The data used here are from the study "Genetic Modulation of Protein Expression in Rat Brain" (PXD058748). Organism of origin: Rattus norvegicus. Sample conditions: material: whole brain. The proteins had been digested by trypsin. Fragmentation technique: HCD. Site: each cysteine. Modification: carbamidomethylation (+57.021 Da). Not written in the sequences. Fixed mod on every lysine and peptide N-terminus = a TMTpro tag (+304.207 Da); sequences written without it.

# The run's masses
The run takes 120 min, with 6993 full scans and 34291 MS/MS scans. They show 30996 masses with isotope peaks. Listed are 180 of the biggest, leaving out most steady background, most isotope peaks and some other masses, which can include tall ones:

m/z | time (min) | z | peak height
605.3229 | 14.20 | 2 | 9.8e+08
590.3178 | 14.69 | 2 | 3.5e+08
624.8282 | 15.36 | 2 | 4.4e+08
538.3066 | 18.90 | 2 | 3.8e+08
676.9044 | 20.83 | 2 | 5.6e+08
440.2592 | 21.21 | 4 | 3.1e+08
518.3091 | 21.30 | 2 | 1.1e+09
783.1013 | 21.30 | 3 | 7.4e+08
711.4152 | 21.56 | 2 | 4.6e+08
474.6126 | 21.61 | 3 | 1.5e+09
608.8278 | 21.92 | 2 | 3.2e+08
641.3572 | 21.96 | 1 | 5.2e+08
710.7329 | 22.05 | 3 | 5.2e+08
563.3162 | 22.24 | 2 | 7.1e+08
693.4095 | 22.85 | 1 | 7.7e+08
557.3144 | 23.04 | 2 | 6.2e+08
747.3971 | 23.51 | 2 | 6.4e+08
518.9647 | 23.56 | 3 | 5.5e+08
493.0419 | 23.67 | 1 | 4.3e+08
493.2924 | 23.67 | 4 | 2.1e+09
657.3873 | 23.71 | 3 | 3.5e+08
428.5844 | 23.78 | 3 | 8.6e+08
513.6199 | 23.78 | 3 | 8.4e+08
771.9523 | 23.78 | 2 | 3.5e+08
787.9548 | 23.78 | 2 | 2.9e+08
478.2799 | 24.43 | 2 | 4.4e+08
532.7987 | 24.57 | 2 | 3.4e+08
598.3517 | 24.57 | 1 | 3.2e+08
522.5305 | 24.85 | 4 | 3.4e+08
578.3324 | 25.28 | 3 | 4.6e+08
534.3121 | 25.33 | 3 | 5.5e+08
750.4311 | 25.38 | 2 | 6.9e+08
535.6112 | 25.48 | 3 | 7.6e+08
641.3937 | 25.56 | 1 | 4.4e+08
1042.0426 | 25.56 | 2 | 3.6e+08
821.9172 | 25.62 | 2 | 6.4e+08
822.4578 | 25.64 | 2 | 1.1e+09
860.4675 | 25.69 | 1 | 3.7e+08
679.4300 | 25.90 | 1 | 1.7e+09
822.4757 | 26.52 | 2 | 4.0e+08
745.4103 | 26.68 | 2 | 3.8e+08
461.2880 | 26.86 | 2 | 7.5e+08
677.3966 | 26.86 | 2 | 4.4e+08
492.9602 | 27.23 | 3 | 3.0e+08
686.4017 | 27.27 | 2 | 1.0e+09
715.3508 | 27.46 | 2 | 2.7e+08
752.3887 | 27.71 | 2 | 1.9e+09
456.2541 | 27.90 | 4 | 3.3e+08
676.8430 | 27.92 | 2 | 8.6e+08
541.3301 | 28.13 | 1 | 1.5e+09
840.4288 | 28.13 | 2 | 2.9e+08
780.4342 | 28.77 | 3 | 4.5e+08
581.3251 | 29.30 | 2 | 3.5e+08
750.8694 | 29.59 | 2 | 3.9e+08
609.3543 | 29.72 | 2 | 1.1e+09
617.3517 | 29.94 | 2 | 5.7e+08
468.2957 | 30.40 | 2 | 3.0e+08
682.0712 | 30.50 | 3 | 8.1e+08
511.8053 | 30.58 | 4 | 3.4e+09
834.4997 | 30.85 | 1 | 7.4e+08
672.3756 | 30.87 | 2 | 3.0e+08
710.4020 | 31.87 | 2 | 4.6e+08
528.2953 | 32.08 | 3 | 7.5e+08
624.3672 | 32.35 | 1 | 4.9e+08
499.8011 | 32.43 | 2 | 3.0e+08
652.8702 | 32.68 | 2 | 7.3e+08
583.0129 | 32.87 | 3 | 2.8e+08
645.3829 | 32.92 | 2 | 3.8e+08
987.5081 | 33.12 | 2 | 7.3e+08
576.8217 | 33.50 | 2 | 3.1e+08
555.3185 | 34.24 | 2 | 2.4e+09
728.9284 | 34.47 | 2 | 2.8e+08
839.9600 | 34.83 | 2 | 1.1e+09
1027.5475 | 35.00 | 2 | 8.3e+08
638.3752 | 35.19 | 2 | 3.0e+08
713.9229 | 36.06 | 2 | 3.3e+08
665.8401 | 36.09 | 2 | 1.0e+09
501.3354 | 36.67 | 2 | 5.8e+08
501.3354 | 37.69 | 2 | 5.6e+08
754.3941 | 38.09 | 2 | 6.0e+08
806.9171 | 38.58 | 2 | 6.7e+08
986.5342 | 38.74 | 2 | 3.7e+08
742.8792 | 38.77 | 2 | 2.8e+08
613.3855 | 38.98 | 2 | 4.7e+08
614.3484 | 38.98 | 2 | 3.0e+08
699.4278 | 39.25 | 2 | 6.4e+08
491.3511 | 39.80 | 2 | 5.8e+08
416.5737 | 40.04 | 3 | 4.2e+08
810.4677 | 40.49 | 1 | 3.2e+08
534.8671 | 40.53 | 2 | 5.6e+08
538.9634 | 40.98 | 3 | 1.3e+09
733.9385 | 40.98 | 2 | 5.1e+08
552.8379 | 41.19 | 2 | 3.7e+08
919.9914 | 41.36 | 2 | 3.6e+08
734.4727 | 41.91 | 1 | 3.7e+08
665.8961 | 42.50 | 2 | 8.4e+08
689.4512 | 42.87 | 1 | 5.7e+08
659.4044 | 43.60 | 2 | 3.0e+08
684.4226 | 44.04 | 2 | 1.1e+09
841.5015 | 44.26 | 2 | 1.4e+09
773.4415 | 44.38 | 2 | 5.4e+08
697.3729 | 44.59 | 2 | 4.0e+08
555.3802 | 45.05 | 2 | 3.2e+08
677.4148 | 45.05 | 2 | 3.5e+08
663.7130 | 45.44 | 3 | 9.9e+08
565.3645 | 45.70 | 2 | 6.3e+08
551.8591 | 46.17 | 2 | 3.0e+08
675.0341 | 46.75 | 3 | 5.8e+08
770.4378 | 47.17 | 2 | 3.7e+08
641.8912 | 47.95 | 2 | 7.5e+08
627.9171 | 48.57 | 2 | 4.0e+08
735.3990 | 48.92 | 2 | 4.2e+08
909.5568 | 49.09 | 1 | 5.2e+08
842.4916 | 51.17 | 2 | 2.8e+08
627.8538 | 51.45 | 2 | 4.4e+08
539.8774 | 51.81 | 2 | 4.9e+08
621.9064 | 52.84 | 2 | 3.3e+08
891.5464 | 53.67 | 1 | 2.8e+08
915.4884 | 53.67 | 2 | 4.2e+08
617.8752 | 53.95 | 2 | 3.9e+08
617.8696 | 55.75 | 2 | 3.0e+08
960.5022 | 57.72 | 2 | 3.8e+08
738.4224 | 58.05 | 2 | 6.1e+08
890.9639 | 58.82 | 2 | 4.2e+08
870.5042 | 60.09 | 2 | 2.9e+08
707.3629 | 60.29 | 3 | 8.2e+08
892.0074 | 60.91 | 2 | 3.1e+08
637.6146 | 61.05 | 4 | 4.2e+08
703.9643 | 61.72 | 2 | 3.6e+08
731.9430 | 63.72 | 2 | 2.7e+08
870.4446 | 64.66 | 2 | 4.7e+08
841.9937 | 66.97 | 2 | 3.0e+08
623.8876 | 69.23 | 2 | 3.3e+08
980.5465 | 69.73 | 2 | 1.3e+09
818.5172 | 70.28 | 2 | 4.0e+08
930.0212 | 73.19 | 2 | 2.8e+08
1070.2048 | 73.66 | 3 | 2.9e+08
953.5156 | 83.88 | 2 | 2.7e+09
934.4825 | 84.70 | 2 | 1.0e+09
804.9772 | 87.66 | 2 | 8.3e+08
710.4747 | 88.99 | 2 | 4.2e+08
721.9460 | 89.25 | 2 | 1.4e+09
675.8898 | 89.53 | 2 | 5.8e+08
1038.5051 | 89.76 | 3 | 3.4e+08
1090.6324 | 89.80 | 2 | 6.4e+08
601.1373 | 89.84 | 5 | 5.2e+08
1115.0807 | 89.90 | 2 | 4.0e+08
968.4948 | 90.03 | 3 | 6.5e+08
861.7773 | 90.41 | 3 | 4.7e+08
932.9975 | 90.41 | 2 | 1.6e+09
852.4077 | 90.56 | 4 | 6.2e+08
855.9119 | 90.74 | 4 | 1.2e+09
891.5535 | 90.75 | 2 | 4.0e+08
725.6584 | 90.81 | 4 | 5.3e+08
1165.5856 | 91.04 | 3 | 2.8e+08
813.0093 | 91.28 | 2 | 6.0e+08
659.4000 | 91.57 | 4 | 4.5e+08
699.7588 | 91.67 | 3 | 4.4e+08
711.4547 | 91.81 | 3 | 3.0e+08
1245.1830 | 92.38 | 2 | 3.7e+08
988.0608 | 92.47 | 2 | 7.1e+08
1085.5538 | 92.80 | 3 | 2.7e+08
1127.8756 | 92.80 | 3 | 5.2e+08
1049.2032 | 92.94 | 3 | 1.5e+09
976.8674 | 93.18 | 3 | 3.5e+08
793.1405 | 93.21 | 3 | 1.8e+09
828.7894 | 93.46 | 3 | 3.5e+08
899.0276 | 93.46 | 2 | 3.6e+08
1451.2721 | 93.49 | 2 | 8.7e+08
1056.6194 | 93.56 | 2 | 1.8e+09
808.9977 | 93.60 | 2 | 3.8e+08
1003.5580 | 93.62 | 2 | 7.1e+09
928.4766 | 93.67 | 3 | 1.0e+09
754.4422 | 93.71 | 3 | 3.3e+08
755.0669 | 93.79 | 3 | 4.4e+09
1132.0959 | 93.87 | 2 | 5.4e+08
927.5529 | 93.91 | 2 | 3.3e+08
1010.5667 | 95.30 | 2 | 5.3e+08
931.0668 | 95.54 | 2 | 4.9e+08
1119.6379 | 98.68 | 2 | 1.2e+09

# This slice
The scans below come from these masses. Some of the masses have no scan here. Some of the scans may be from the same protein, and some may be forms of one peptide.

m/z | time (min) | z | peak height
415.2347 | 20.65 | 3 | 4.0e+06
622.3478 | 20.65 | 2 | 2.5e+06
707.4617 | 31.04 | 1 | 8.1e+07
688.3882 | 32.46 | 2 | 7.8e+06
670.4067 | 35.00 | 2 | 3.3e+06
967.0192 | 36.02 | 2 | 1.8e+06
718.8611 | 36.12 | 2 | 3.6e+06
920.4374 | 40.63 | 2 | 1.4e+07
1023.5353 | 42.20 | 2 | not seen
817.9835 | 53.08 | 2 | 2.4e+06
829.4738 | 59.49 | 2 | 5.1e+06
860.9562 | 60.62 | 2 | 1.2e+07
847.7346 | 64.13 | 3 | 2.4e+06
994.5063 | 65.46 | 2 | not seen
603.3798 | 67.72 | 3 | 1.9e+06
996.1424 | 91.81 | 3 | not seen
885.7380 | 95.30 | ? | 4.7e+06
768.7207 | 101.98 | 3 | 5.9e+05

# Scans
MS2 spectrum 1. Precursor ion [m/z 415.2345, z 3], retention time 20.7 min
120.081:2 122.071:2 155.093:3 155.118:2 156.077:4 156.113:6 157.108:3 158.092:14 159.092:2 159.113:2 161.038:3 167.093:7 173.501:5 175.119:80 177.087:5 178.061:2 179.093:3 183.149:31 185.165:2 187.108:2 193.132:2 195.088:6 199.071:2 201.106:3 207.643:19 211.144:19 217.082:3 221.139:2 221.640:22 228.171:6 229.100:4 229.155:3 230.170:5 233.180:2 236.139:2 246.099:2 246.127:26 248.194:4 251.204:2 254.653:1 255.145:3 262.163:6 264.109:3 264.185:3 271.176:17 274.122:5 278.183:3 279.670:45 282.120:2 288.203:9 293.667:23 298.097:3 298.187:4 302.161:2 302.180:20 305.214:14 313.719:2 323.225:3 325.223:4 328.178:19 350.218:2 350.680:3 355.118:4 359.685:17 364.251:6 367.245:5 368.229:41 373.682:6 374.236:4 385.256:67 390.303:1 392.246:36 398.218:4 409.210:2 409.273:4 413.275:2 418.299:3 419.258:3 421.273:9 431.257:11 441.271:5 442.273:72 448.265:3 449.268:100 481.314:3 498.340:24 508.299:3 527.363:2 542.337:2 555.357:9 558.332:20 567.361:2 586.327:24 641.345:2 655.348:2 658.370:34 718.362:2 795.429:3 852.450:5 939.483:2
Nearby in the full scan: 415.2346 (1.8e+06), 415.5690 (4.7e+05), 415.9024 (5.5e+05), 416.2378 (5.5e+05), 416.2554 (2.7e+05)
Candidates, best first: {"SGHCIPLR": "99%"}
Marked peaks:
157.108: y1-H2O
158.092: y1-NH3
167.093: internal-GH-CO
175.119: y1
183.149: internal-IP-CO
193.132: y3++
195.088: internal-GH
211.144: internal-IP
246.127: internal-CI-CO
271.176: y2-NH3
274.122: internal-CI
288.203: y2
293.667: b3++
298.097: internal-HC
305.214: tag ion
355.118: internal-GHC
364.251: a1
367.245: y3-H2O
368.229: y3-NH3
373.682: b4++
385.256: y3
392.246: b1
398.218: y6++
421.273: a2
431.257: b2-H2O
449.268: b2
481.314: y4-NH3
498.340: y4
558.332: a3
586.327: b3
641.345: y5-NH3
658.370: y5
795.429: y6
852.450: y7

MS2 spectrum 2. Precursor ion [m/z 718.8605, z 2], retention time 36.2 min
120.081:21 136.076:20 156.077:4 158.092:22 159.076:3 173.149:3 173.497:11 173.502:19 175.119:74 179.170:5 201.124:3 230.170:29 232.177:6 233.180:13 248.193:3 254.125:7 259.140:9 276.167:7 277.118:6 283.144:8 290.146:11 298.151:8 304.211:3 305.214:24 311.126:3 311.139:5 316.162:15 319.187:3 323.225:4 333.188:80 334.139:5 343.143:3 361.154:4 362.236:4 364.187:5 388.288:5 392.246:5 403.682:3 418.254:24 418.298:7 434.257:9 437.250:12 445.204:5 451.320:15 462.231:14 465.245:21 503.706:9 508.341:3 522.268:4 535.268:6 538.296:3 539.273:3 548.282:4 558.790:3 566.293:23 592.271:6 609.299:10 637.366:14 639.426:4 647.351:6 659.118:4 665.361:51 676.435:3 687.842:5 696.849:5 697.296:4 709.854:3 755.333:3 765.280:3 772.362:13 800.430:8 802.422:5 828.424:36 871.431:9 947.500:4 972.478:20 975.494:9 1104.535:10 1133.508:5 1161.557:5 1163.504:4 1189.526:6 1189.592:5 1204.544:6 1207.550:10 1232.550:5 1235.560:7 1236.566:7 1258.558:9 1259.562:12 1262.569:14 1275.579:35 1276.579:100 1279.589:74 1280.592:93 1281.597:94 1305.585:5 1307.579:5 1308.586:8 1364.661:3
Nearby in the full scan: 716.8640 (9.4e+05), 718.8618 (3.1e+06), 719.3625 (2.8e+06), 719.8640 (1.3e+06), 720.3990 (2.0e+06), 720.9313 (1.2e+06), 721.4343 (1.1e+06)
Candidates, best first: {"CTVYFEGTR": "99%"}
Marked peaks:
120.081: F immonium
136.076: Y immonium
158.092: y1-NH3
175.119: y1
259.140: y2-NH3
276.167: y2
305.214: tag ion
316.162: y3-NH3
333.188: y3
334.139: internal-FEG
364.187: internal-TVY
437.250: a1
445.204: y4-NH3
462.231: y4
465.245: b1
538.296: a2
548.282: b2-H2O
566.293: b2
592.271: y5-NH3
609.299: y5
637.366: a3
647.351: b3-H2O
665.361: b3
709.854: prec-H2O++
755.333: y6-NH3
772.362: y6
800.430: a4
828.424: b4
871.431: y7
947.500: a5
972.478: y8
975.494: b5
1104.535: b6
1161.557: b7

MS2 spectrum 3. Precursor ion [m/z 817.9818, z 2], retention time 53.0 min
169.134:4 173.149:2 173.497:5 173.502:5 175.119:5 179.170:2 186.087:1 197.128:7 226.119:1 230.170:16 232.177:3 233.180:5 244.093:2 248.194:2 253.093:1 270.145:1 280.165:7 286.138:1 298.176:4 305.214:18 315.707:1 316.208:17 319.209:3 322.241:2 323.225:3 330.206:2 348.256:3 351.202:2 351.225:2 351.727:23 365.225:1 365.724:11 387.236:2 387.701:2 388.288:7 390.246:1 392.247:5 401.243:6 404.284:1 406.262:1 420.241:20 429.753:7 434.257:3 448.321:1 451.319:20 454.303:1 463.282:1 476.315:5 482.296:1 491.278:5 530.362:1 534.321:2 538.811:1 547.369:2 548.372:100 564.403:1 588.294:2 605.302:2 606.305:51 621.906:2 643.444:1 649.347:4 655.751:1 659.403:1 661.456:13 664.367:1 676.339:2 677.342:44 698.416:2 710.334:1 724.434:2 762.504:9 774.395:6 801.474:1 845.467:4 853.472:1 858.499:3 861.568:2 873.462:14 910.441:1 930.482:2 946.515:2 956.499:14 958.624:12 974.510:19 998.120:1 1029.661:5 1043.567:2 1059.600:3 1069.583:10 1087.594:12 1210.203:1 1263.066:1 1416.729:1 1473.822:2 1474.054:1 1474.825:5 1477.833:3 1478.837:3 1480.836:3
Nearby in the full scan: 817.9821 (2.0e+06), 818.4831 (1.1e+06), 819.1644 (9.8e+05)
Candidates, best first: {"DADAPVTLPK": "99%"}
Marked peaks:
169.134: internal-PV-CO
197.128: internal-PV
280.165: internal-PVT-H2O
298.176: internal-PVT
305.214: tag ion
392.247: a1
420.241: b1
451.319: y1
463.282: a2
491.278: b2
530.362: y2-H2O
548.372: y2
588.294: b3-H2O
606.305: b3
643.444: y3-H2O
649.347: a4
661.456: y3
677.342: b4
762.504: y4
774.395: b5
845.467: a6
861.568: y5
873.462: b6
946.515: a7
956.499: b7-H2O
958.624: y6
974.510: b7
1029.661: y7
1059.600: a8
1069.583: b8-H2O
1087.594: b8

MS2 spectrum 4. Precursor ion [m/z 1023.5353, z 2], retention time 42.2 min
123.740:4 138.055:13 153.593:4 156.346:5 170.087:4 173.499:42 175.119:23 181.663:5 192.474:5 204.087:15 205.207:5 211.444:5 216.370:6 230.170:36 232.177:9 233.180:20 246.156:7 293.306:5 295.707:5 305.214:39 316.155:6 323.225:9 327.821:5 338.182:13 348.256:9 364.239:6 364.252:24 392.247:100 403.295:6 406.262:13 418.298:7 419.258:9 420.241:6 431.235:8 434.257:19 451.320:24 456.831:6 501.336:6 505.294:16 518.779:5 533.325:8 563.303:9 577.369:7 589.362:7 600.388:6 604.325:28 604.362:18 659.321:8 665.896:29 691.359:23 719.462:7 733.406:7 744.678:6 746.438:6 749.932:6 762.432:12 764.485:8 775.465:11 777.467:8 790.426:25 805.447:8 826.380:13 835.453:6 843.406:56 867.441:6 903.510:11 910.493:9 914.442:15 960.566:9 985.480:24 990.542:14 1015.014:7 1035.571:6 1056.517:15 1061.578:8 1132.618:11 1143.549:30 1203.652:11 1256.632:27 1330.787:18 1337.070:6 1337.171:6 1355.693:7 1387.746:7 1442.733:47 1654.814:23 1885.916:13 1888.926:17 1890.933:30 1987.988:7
Candidates, best first: {"SPDSVLSAAAPSGGNGGAAR": "90%"}
Marked peaks:
175.119: y1
246.156: y2
305.214: tag ion
364.252: a1
392.247: b1
431.235: y5
604.325: b3
659.321: y8
691.359: b4
762.432: a5
790.426: b5
826.380: y10-NH3
843.406: y10
903.510: b6
914.442: y11
985.480: y12
990.542: b7
1015.014: prec-NH3++
1056.517: y13
1061.578: b8
1132.618: b9
1143.549: y14
1203.652: b10
1256.632: y15
1355.693: y16
1387.746: b12
1442.733: y17
1654.814: y19

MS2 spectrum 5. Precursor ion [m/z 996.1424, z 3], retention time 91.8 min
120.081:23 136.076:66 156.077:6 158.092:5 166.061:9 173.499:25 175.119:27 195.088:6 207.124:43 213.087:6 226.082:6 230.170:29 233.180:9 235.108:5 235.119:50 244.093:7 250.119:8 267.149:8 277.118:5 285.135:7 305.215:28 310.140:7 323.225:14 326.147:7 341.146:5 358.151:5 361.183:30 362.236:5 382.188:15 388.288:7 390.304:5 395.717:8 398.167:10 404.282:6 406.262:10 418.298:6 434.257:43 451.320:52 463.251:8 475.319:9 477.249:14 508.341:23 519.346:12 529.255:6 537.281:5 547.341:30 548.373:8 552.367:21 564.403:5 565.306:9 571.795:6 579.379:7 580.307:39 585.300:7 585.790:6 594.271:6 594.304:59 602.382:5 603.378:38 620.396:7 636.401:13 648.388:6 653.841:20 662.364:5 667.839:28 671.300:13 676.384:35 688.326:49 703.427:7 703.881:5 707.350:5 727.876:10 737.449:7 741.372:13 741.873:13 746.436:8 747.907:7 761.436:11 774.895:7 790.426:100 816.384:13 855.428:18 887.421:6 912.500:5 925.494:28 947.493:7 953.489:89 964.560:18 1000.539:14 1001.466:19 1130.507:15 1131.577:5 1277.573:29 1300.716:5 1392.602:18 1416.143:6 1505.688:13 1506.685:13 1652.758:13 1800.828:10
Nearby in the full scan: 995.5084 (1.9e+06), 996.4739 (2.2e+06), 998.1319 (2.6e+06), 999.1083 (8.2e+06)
Candidates, best first: {"EIENYPHFFLDFENAQPTEGER": "99%"}
Marked peaks:
120.081: F immonium
136.076: Y immonium
158.092: y1-NH3
175.119: y1
207.124: internal-PH-CO
226.082: internal-EN-H2O
235.119: internal-PH
244.093: internal-EN
277.118: internal-FE
285.135: internal-HF
305.215: tag ion
361.183: y3
382.188: internal-PHF
406.262: a1
434.257: b1
519.346: a2
529.255: internal-PHFF
547.341: b2
585.300: b7-H2O++
585.790: b7-NH3++
594.304: b7++
648.388: a3
667.839: b8++
671.300: y6-NH3
676.384: b3
688.326: y6
741.372: b9++
741.873: b9++ M+1
790.426: b4
816.384: y7
855.428: b11++
887.421: y8
925.494: a5
953.489: b5
1001.466: y9
1130.507: y10
1277.573: y11
1392.602: y12
1505.688: y13
1506.685: y13 M+1
1652.758: y14

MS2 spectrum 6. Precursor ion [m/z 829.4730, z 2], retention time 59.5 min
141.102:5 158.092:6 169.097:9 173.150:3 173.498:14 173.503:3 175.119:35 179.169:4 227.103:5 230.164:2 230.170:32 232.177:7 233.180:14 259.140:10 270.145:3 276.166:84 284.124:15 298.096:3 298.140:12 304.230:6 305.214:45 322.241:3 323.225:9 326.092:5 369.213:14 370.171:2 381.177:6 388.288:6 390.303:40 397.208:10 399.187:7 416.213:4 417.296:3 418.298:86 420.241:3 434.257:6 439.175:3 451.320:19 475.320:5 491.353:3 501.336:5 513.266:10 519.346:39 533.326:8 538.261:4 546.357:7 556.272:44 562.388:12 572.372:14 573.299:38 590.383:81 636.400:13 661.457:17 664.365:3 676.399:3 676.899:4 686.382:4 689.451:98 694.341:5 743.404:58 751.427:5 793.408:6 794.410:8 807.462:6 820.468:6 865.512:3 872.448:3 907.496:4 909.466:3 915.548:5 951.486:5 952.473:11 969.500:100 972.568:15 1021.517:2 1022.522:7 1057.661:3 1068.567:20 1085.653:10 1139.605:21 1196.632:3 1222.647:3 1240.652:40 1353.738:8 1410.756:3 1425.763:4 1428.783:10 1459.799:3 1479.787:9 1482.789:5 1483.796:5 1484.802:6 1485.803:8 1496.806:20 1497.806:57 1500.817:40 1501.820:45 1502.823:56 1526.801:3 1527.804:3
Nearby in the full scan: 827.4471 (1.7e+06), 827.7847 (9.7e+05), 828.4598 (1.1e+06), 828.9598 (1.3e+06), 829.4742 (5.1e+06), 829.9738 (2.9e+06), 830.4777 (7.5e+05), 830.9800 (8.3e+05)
Candidates, best first: {"LTAVPEGIPAETR": "99%"}
Marked peaks:
141.102: internal-PA-CO
158.092: y1-NH3
169.097: internal-PA
175.119: y1
227.103: internal-PE
259.140: y2-NH3
276.166: y2
284.124: internal-PEG
298.140: internal-PAE
305.214: tag ion
369.213: internal-TAVP
390.303: a1
397.208: internal-AVPE
399.187: internal-PAET
418.298: b1
491.353: a2
501.336: b2-H2O
519.346: b2
556.272: y5-NH3
562.388: a3
572.372: b3-H2O
573.299: y5
590.383: b3
661.457: a4
686.382: y6
689.451: b4
743.404: y7
820.468: prec-H2O++
872.448: y8
915.548: b6
951.486: y9-H2O
952.473: y9-NH3
969.500: y9
972.568: b7
1057.661: a8
1068.567: y10
1085.653: b8
1139.605: y11
1222.647: y12-H2O
1240.652: y12

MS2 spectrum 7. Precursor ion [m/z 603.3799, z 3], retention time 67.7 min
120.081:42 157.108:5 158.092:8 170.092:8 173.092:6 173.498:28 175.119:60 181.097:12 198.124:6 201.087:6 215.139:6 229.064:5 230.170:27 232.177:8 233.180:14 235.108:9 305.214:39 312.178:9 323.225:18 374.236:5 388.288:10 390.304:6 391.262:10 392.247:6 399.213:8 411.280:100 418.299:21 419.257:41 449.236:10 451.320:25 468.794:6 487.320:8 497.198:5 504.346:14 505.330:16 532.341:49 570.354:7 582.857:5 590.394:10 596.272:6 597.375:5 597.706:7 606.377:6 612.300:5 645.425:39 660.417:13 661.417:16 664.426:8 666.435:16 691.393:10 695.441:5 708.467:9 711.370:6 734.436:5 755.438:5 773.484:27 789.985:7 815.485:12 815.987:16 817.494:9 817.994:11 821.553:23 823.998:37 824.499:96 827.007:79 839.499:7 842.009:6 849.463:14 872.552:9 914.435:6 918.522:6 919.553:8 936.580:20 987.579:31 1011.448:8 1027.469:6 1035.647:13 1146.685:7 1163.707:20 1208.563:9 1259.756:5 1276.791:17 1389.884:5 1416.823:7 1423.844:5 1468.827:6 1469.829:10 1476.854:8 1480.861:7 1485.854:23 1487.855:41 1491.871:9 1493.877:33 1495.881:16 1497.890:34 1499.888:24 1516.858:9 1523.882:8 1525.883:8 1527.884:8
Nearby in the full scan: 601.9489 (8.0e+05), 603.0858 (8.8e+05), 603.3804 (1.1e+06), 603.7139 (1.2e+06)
Candidates, best first: {"NLLQVDLTKR": "99%"}
Marked peaks:
157.108: y1-H2O
158.092: y1-NH3
175.119: y1
305.214: tag ion
391.262: a1
411.280: y4++
419.257: b1
468.794: y5++
504.346: a2
532.341: b2
590.394: y2-NH3
597.375: prec-H2O+++
597.706: prec-NH3+++
645.425: b3
695.441: y9++
708.467: y3
773.484: b4
821.553: y4
872.552: b5
919.553: y5-NH3
936.580: y5
987.579: b6
1035.647: y6
1146.685: y7-NH3
1163.707: y7
1259.756: y8-NH3
1276.791: y8
1389.884: y9

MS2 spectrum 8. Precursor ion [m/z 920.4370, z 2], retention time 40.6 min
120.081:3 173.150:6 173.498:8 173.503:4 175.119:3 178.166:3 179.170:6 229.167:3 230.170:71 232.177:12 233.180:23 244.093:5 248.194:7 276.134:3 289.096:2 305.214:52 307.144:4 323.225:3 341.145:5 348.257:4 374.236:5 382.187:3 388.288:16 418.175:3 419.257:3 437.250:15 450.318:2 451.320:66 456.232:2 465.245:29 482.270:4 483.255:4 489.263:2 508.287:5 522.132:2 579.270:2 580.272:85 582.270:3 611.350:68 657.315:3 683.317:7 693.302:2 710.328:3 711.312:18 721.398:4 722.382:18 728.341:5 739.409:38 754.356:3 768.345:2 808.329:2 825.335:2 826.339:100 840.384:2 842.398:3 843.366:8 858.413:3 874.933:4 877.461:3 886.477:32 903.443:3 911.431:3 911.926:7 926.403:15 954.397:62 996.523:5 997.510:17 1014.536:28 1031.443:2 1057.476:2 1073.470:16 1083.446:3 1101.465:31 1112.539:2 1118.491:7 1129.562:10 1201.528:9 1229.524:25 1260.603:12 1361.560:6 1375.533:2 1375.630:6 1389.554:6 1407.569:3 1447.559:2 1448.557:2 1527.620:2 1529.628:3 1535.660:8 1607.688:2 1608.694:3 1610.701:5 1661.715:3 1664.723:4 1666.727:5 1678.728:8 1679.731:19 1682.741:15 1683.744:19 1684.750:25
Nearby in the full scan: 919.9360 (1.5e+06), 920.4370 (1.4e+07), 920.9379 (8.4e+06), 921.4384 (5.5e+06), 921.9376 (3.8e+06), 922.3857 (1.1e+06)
Candidates, best first: {"CDMDQFQCK": "99%"}
Marked peaks:
120.081: F immonium
244.093: internal-DQ
276.134: internal-QF
289.096: internal-QC
305.214: tag ion
437.250: a1
451.320: y1
465.245: b1
580.272: b2
611.350: y2
683.317: a3
693.302: b3-H2O
711.312: b3
721.398: y3-H2O
722.382: y3-NH3
739.409: y3
808.329: b4-H2O
826.339: b4
886.477: y4
911.431: prec-H2O++
911.926: prec-NH3++
926.403: a5
954.397: b5
997.510: y5-NH3
1014.536: y5
1073.470: a6
1083.446: b6-H2O
1101.465: b6
1112.539: y6-NH3
1129.562: y6
1201.528: a7
1229.524: b7
1260.603: y7
1361.560: a8
1375.630: y8
1389.554: b8

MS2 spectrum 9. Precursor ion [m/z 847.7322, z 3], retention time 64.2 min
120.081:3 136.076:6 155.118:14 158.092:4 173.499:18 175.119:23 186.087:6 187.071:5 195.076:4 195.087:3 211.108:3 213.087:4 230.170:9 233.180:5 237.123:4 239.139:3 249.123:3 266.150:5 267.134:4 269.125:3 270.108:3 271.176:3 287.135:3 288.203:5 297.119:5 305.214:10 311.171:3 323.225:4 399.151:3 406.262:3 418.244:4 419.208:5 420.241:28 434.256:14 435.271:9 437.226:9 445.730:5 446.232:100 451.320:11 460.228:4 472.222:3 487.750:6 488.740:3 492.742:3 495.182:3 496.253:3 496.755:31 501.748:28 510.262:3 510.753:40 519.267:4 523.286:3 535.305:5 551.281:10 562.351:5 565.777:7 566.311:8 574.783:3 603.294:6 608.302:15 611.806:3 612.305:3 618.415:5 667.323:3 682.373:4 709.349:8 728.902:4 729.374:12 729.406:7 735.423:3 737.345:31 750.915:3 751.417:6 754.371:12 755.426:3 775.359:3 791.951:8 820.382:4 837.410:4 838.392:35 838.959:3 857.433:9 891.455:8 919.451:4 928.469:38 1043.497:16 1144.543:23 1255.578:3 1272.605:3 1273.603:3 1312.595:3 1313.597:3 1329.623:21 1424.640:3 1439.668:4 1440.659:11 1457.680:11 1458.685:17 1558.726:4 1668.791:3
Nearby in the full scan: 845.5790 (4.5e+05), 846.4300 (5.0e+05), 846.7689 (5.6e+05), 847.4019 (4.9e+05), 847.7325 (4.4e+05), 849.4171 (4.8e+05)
Candidates, best first: {"DMGEM(ox)VTQGQTDAQYMFLR": "99%"}
Marked peaks:
120.081: F immonium
136.076: Y immonium
158.092: y1-NH3
175.119: y1
269.125: internal-TQG-H2O
271.176: y2-NH3
287.135: internal-TQG
288.203: y2
305.214: tag ion
418.244: y3-NH3
420.241: b1
435.271: y3
523.286: a2
551.281: b2
566.311: y4
608.302: b3
709.349: a4
729.374: y5
737.345: b4
820.382: b5-CH4SO
857.433: y6
919.451: b6-CH4SO
928.469: y7
1043.497: y8
1144.543: y9
1255.578: y10-NH3
1272.605: y10
1273.603: y10 M+1
1312.595: y11-NH3
1313.597: y11-NH3 M+1
1329.623: y11
1439.668: y12-H2O
1440.659: y12-NH3
1457.680: y12
1458.685: y12 M+1
1558.726: y13

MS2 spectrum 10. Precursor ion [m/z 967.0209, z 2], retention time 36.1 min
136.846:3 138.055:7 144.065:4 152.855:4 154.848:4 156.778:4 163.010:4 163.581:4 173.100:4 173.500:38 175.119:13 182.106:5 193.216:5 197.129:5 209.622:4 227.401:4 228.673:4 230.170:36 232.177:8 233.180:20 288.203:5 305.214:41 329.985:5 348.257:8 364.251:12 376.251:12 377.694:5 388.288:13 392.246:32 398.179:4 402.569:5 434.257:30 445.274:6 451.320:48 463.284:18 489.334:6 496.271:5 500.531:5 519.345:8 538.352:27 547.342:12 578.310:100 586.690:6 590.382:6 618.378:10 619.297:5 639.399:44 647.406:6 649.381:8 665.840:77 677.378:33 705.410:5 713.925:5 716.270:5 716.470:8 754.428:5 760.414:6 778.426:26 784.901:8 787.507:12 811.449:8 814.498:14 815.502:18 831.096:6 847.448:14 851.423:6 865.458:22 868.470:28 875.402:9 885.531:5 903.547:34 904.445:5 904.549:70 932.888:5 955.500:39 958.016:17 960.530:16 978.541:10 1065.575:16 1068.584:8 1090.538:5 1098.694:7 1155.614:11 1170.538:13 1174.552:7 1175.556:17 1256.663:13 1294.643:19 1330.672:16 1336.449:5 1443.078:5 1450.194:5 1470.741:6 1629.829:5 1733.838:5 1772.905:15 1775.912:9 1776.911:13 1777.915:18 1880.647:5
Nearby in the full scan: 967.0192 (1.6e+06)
Candidates, best first: {"SADVTSLSGGDTSK": "99%"}
Marked peaks:
305.214: tag ion
364.251: a1
392.246: b1
445.274: b2-H2O
451.320: y1
463.284: b2
538.352: y2
578.310: b3
639.399: y3
649.381: a4
677.378: b4
754.428: y4
760.414: b5-H2O
778.426: b5
811.449: y5
847.448: b6-H2O
865.458: b6
868.470: y6
955.500: y7
958.016: prec-H2O++
960.530: b7-H2O
978.541: b7
1065.575: b8
1068.584: y8
1155.614: y9
1256.663: y10
1294.643: b11

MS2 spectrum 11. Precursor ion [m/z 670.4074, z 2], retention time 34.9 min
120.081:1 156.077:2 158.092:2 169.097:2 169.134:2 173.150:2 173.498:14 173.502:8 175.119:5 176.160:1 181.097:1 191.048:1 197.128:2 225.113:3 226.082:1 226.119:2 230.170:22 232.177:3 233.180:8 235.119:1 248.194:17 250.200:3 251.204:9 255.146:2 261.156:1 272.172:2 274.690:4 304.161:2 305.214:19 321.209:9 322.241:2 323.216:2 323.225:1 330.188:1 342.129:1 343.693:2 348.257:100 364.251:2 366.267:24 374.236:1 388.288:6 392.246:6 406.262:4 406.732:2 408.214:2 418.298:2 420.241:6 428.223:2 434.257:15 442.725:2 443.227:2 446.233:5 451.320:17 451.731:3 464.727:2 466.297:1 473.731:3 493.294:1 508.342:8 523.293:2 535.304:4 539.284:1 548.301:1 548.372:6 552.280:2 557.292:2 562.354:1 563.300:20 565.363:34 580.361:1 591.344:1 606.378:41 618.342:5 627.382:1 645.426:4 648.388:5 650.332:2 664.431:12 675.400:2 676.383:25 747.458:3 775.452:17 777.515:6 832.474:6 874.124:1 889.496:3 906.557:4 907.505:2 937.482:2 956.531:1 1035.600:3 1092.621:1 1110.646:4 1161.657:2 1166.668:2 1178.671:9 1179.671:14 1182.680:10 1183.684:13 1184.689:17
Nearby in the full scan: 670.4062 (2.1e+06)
Candidates, best first: {"EELVGGK": "98%"}
Marked peaks:
305.214: tag ion
406.262: a1
434.257: b1
451.320: y1
508.342: y2
535.304: a2
563.300: b2
565.363: y3
648.388: a3
664.431: y4
676.383: b3
747.458: a4
775.452: b4
777.515: y5
832.474: b5
889.496: b6
906.557: y6

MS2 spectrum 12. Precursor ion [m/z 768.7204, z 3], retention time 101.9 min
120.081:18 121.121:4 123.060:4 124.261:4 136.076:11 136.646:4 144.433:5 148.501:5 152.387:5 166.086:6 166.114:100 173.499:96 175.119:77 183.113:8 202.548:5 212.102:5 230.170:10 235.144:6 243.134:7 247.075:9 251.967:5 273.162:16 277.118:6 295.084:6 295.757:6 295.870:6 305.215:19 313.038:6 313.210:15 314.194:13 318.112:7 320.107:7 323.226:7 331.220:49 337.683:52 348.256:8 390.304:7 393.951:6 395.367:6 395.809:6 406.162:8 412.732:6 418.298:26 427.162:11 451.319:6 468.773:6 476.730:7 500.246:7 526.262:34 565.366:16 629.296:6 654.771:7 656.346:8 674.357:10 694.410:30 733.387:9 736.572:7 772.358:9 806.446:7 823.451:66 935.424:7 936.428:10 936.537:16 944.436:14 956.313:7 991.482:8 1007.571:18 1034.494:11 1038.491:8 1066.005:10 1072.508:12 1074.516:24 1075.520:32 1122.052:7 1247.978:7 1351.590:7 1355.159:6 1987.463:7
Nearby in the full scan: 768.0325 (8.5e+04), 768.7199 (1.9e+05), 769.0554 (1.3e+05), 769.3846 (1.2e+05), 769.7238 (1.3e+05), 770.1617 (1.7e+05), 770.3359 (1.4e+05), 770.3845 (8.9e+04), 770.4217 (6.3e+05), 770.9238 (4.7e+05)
Candidates, best first: {"LFEELAMDVYDEVDRR": "99%"}
Marked peaks:
120.081: F immonium
136.076: Y immonium
166.114: y2++
175.119: y1
243.134: internal-EL
247.075: internal-MD
273.162: y4++
277.118: internal-FE
305.215: tag ion
313.210: y2-H2O
314.194: y2-NH3
318.112: internal-AMD
331.220: y2
337.683: y5++
390.304: a1
406.162: internal-FEE
418.298: b1
476.730: y7++
500.246: internal-EVDR
526.262: y8++
565.366: b2
656.346: y5-H2O
674.357: y5
694.410: b3
772.358: y6-NH3
823.451: b4
935.424: y7-NH3
936.537: b5
1007.571: b6
1034.494: y8-NH3
1351.590: y11-NH3

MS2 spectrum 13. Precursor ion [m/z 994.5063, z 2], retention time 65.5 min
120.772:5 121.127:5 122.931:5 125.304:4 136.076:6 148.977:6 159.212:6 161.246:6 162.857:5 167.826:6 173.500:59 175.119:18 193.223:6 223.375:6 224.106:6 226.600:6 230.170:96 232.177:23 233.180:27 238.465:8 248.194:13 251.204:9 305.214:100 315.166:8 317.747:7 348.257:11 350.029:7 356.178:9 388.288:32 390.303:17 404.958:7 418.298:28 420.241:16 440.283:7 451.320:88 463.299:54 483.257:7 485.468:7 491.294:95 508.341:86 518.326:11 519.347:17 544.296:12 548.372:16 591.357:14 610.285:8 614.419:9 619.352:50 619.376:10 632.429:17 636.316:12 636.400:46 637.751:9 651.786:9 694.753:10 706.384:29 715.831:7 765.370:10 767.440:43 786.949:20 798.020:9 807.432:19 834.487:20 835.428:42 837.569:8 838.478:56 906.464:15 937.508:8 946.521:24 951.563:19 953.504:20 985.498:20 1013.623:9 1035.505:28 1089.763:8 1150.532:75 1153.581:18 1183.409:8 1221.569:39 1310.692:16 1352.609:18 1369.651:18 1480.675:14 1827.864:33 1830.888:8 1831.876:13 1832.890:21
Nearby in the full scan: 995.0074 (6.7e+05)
Candidates, best first: {"WQSEAEDAMQGK": "99%"}
Marked peaks:
305.214: tag ion
451.320: y1
463.299: a1
491.294: b1
508.341: y2
591.357: a2
619.352: b2
619.376: y3-NH3
636.400: y3
706.384: b3
767.440: y4
807.432: a4
835.428: b4
838.478: y5
906.464: b5
953.504: y6
985.498: prec-H2O++
1035.505: b6
1150.532: b7
1153.581: y8
1221.569: b8
1352.609: b9
1369.651: y10
1480.675: b10

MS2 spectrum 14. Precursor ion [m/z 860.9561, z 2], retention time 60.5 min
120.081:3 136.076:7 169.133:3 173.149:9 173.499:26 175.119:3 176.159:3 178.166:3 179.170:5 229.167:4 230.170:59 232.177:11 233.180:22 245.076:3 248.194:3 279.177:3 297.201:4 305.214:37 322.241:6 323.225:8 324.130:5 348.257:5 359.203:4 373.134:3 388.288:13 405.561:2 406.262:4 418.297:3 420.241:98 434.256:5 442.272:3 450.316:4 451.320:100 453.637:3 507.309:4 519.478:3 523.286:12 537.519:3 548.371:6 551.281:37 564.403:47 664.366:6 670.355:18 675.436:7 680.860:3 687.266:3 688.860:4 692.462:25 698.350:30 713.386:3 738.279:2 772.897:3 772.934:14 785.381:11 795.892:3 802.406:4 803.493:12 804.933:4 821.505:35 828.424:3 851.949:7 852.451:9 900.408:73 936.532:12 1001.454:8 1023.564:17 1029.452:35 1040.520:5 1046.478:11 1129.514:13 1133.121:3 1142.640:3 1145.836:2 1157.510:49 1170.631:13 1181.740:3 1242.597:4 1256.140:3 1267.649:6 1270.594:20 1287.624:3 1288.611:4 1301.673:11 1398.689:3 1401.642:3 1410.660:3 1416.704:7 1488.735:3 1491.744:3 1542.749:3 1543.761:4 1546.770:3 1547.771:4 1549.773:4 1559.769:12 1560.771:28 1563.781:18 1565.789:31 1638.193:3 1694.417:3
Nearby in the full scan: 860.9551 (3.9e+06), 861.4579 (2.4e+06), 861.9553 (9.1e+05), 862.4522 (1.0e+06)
Candidates, best first: {"DMFSDEQLK": "99%"}
Marked peaks:
120.081: F immonium
245.076: internal-DE
305.214: tag ion
373.134: internal-DEQ
420.241: b1
451.320: y1
523.286: a2
551.281: b2
564.403: y2
670.355: a3
675.436: y3-NH3
692.462: y3
698.350: b3
785.381: b4
803.493: y4-H2O
821.505: y4
851.949: prec-H2O++
852.451: prec-NH3++
900.408: b5
936.532: y5
1001.454: a6
1023.564: y6
1029.452: b6
1129.514: a7
1157.510: b7
1170.631: y7
1242.597: a8
1270.594: b8
1301.673: y8

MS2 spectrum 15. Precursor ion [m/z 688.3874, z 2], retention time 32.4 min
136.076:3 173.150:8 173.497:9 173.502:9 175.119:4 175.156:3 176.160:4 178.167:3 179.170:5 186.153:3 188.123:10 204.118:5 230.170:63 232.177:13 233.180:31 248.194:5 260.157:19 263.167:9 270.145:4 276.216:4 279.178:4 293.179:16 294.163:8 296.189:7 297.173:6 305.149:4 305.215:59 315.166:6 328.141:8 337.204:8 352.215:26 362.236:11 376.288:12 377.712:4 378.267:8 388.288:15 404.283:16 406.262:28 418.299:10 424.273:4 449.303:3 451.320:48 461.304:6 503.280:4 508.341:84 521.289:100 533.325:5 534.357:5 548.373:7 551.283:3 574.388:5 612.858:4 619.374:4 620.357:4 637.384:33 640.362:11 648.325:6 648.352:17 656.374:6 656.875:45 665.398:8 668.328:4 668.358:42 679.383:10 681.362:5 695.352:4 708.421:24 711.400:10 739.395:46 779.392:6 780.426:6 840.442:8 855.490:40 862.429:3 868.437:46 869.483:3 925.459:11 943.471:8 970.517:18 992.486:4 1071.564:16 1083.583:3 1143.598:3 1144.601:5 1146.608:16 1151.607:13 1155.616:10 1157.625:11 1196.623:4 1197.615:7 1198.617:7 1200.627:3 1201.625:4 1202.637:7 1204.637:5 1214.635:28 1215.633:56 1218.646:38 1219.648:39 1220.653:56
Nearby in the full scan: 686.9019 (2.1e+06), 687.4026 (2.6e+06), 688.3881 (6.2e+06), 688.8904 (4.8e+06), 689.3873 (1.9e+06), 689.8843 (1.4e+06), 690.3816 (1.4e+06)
Candidates, best first: {"TDFAEGK": "99%"}
Marked peaks:
305.215: tag ion
378.267: a1
406.262: b1
451.320: y1
503.280: b2-H2O
508.341: y2
521.289: b2
619.374: y3-H2O
620.357: y3-NH3
637.384: y3
640.362: a3
668.358: b3
679.383: prec-H2O++
708.421: y4
711.400: a4
739.395: b4
840.442: a5
855.490: y5
868.437: b5
925.459: b6
970.517: y6

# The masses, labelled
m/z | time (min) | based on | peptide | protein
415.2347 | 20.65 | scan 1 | SGHCIPLR | Lrp1
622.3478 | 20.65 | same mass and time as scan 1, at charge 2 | SGHCIPLR | Lrp1
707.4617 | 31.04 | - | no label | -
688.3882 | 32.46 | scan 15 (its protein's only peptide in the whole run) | TDFAEGK | Dnajc13 (rests on one peptide)
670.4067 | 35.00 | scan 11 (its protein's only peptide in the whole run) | EELVGGK | Map3k10 (rests on one peptide)
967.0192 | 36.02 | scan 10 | SADVTSLSGGDTSK | Pik3c2a
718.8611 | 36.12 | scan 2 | CTVYFEGTR | Lrp1
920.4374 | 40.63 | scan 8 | CDMDQFQCK | Lrp1
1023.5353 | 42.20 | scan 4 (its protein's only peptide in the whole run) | SPDSVLSAAAPSGGNGGAAR | Phlpp1 (rests on one peptide)
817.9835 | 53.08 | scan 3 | DADAPVTLPK | a variant or close relative of Aplp1
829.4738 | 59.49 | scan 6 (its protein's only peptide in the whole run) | LTAVPEGIPAETR | Lingo3 (rests on one peptide)
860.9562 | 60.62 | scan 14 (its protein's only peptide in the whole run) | DMFSDEQLK | Arhgef9 (rests on one peptide)
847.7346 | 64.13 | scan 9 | DMGEM(ox)VTQGQTDAQYMFLR | Sptbn1
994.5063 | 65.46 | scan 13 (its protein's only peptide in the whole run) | WQSEAEDAMQGK | Hectd4 (rests on one peptide)
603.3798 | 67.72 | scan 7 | NLLQVDLTKR | Prkaca (or a close relative)
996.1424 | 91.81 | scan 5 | EIENYPHFFLDFENAQPTEGER | a variant or close relative of Cyrib
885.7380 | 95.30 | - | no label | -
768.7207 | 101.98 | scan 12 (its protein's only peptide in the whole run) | LFEELAMDVYDEVDRR | Git1 (or a close relative) (rests on one peptide)

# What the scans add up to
- Scans 1, 2 and 8: 3 peptides of Prolow-density lipoprotein receptor-related protein 1 (Lrp1, G3V928). These scans cover residues 3614-3630 and 4331-4339 of its 4545 residues.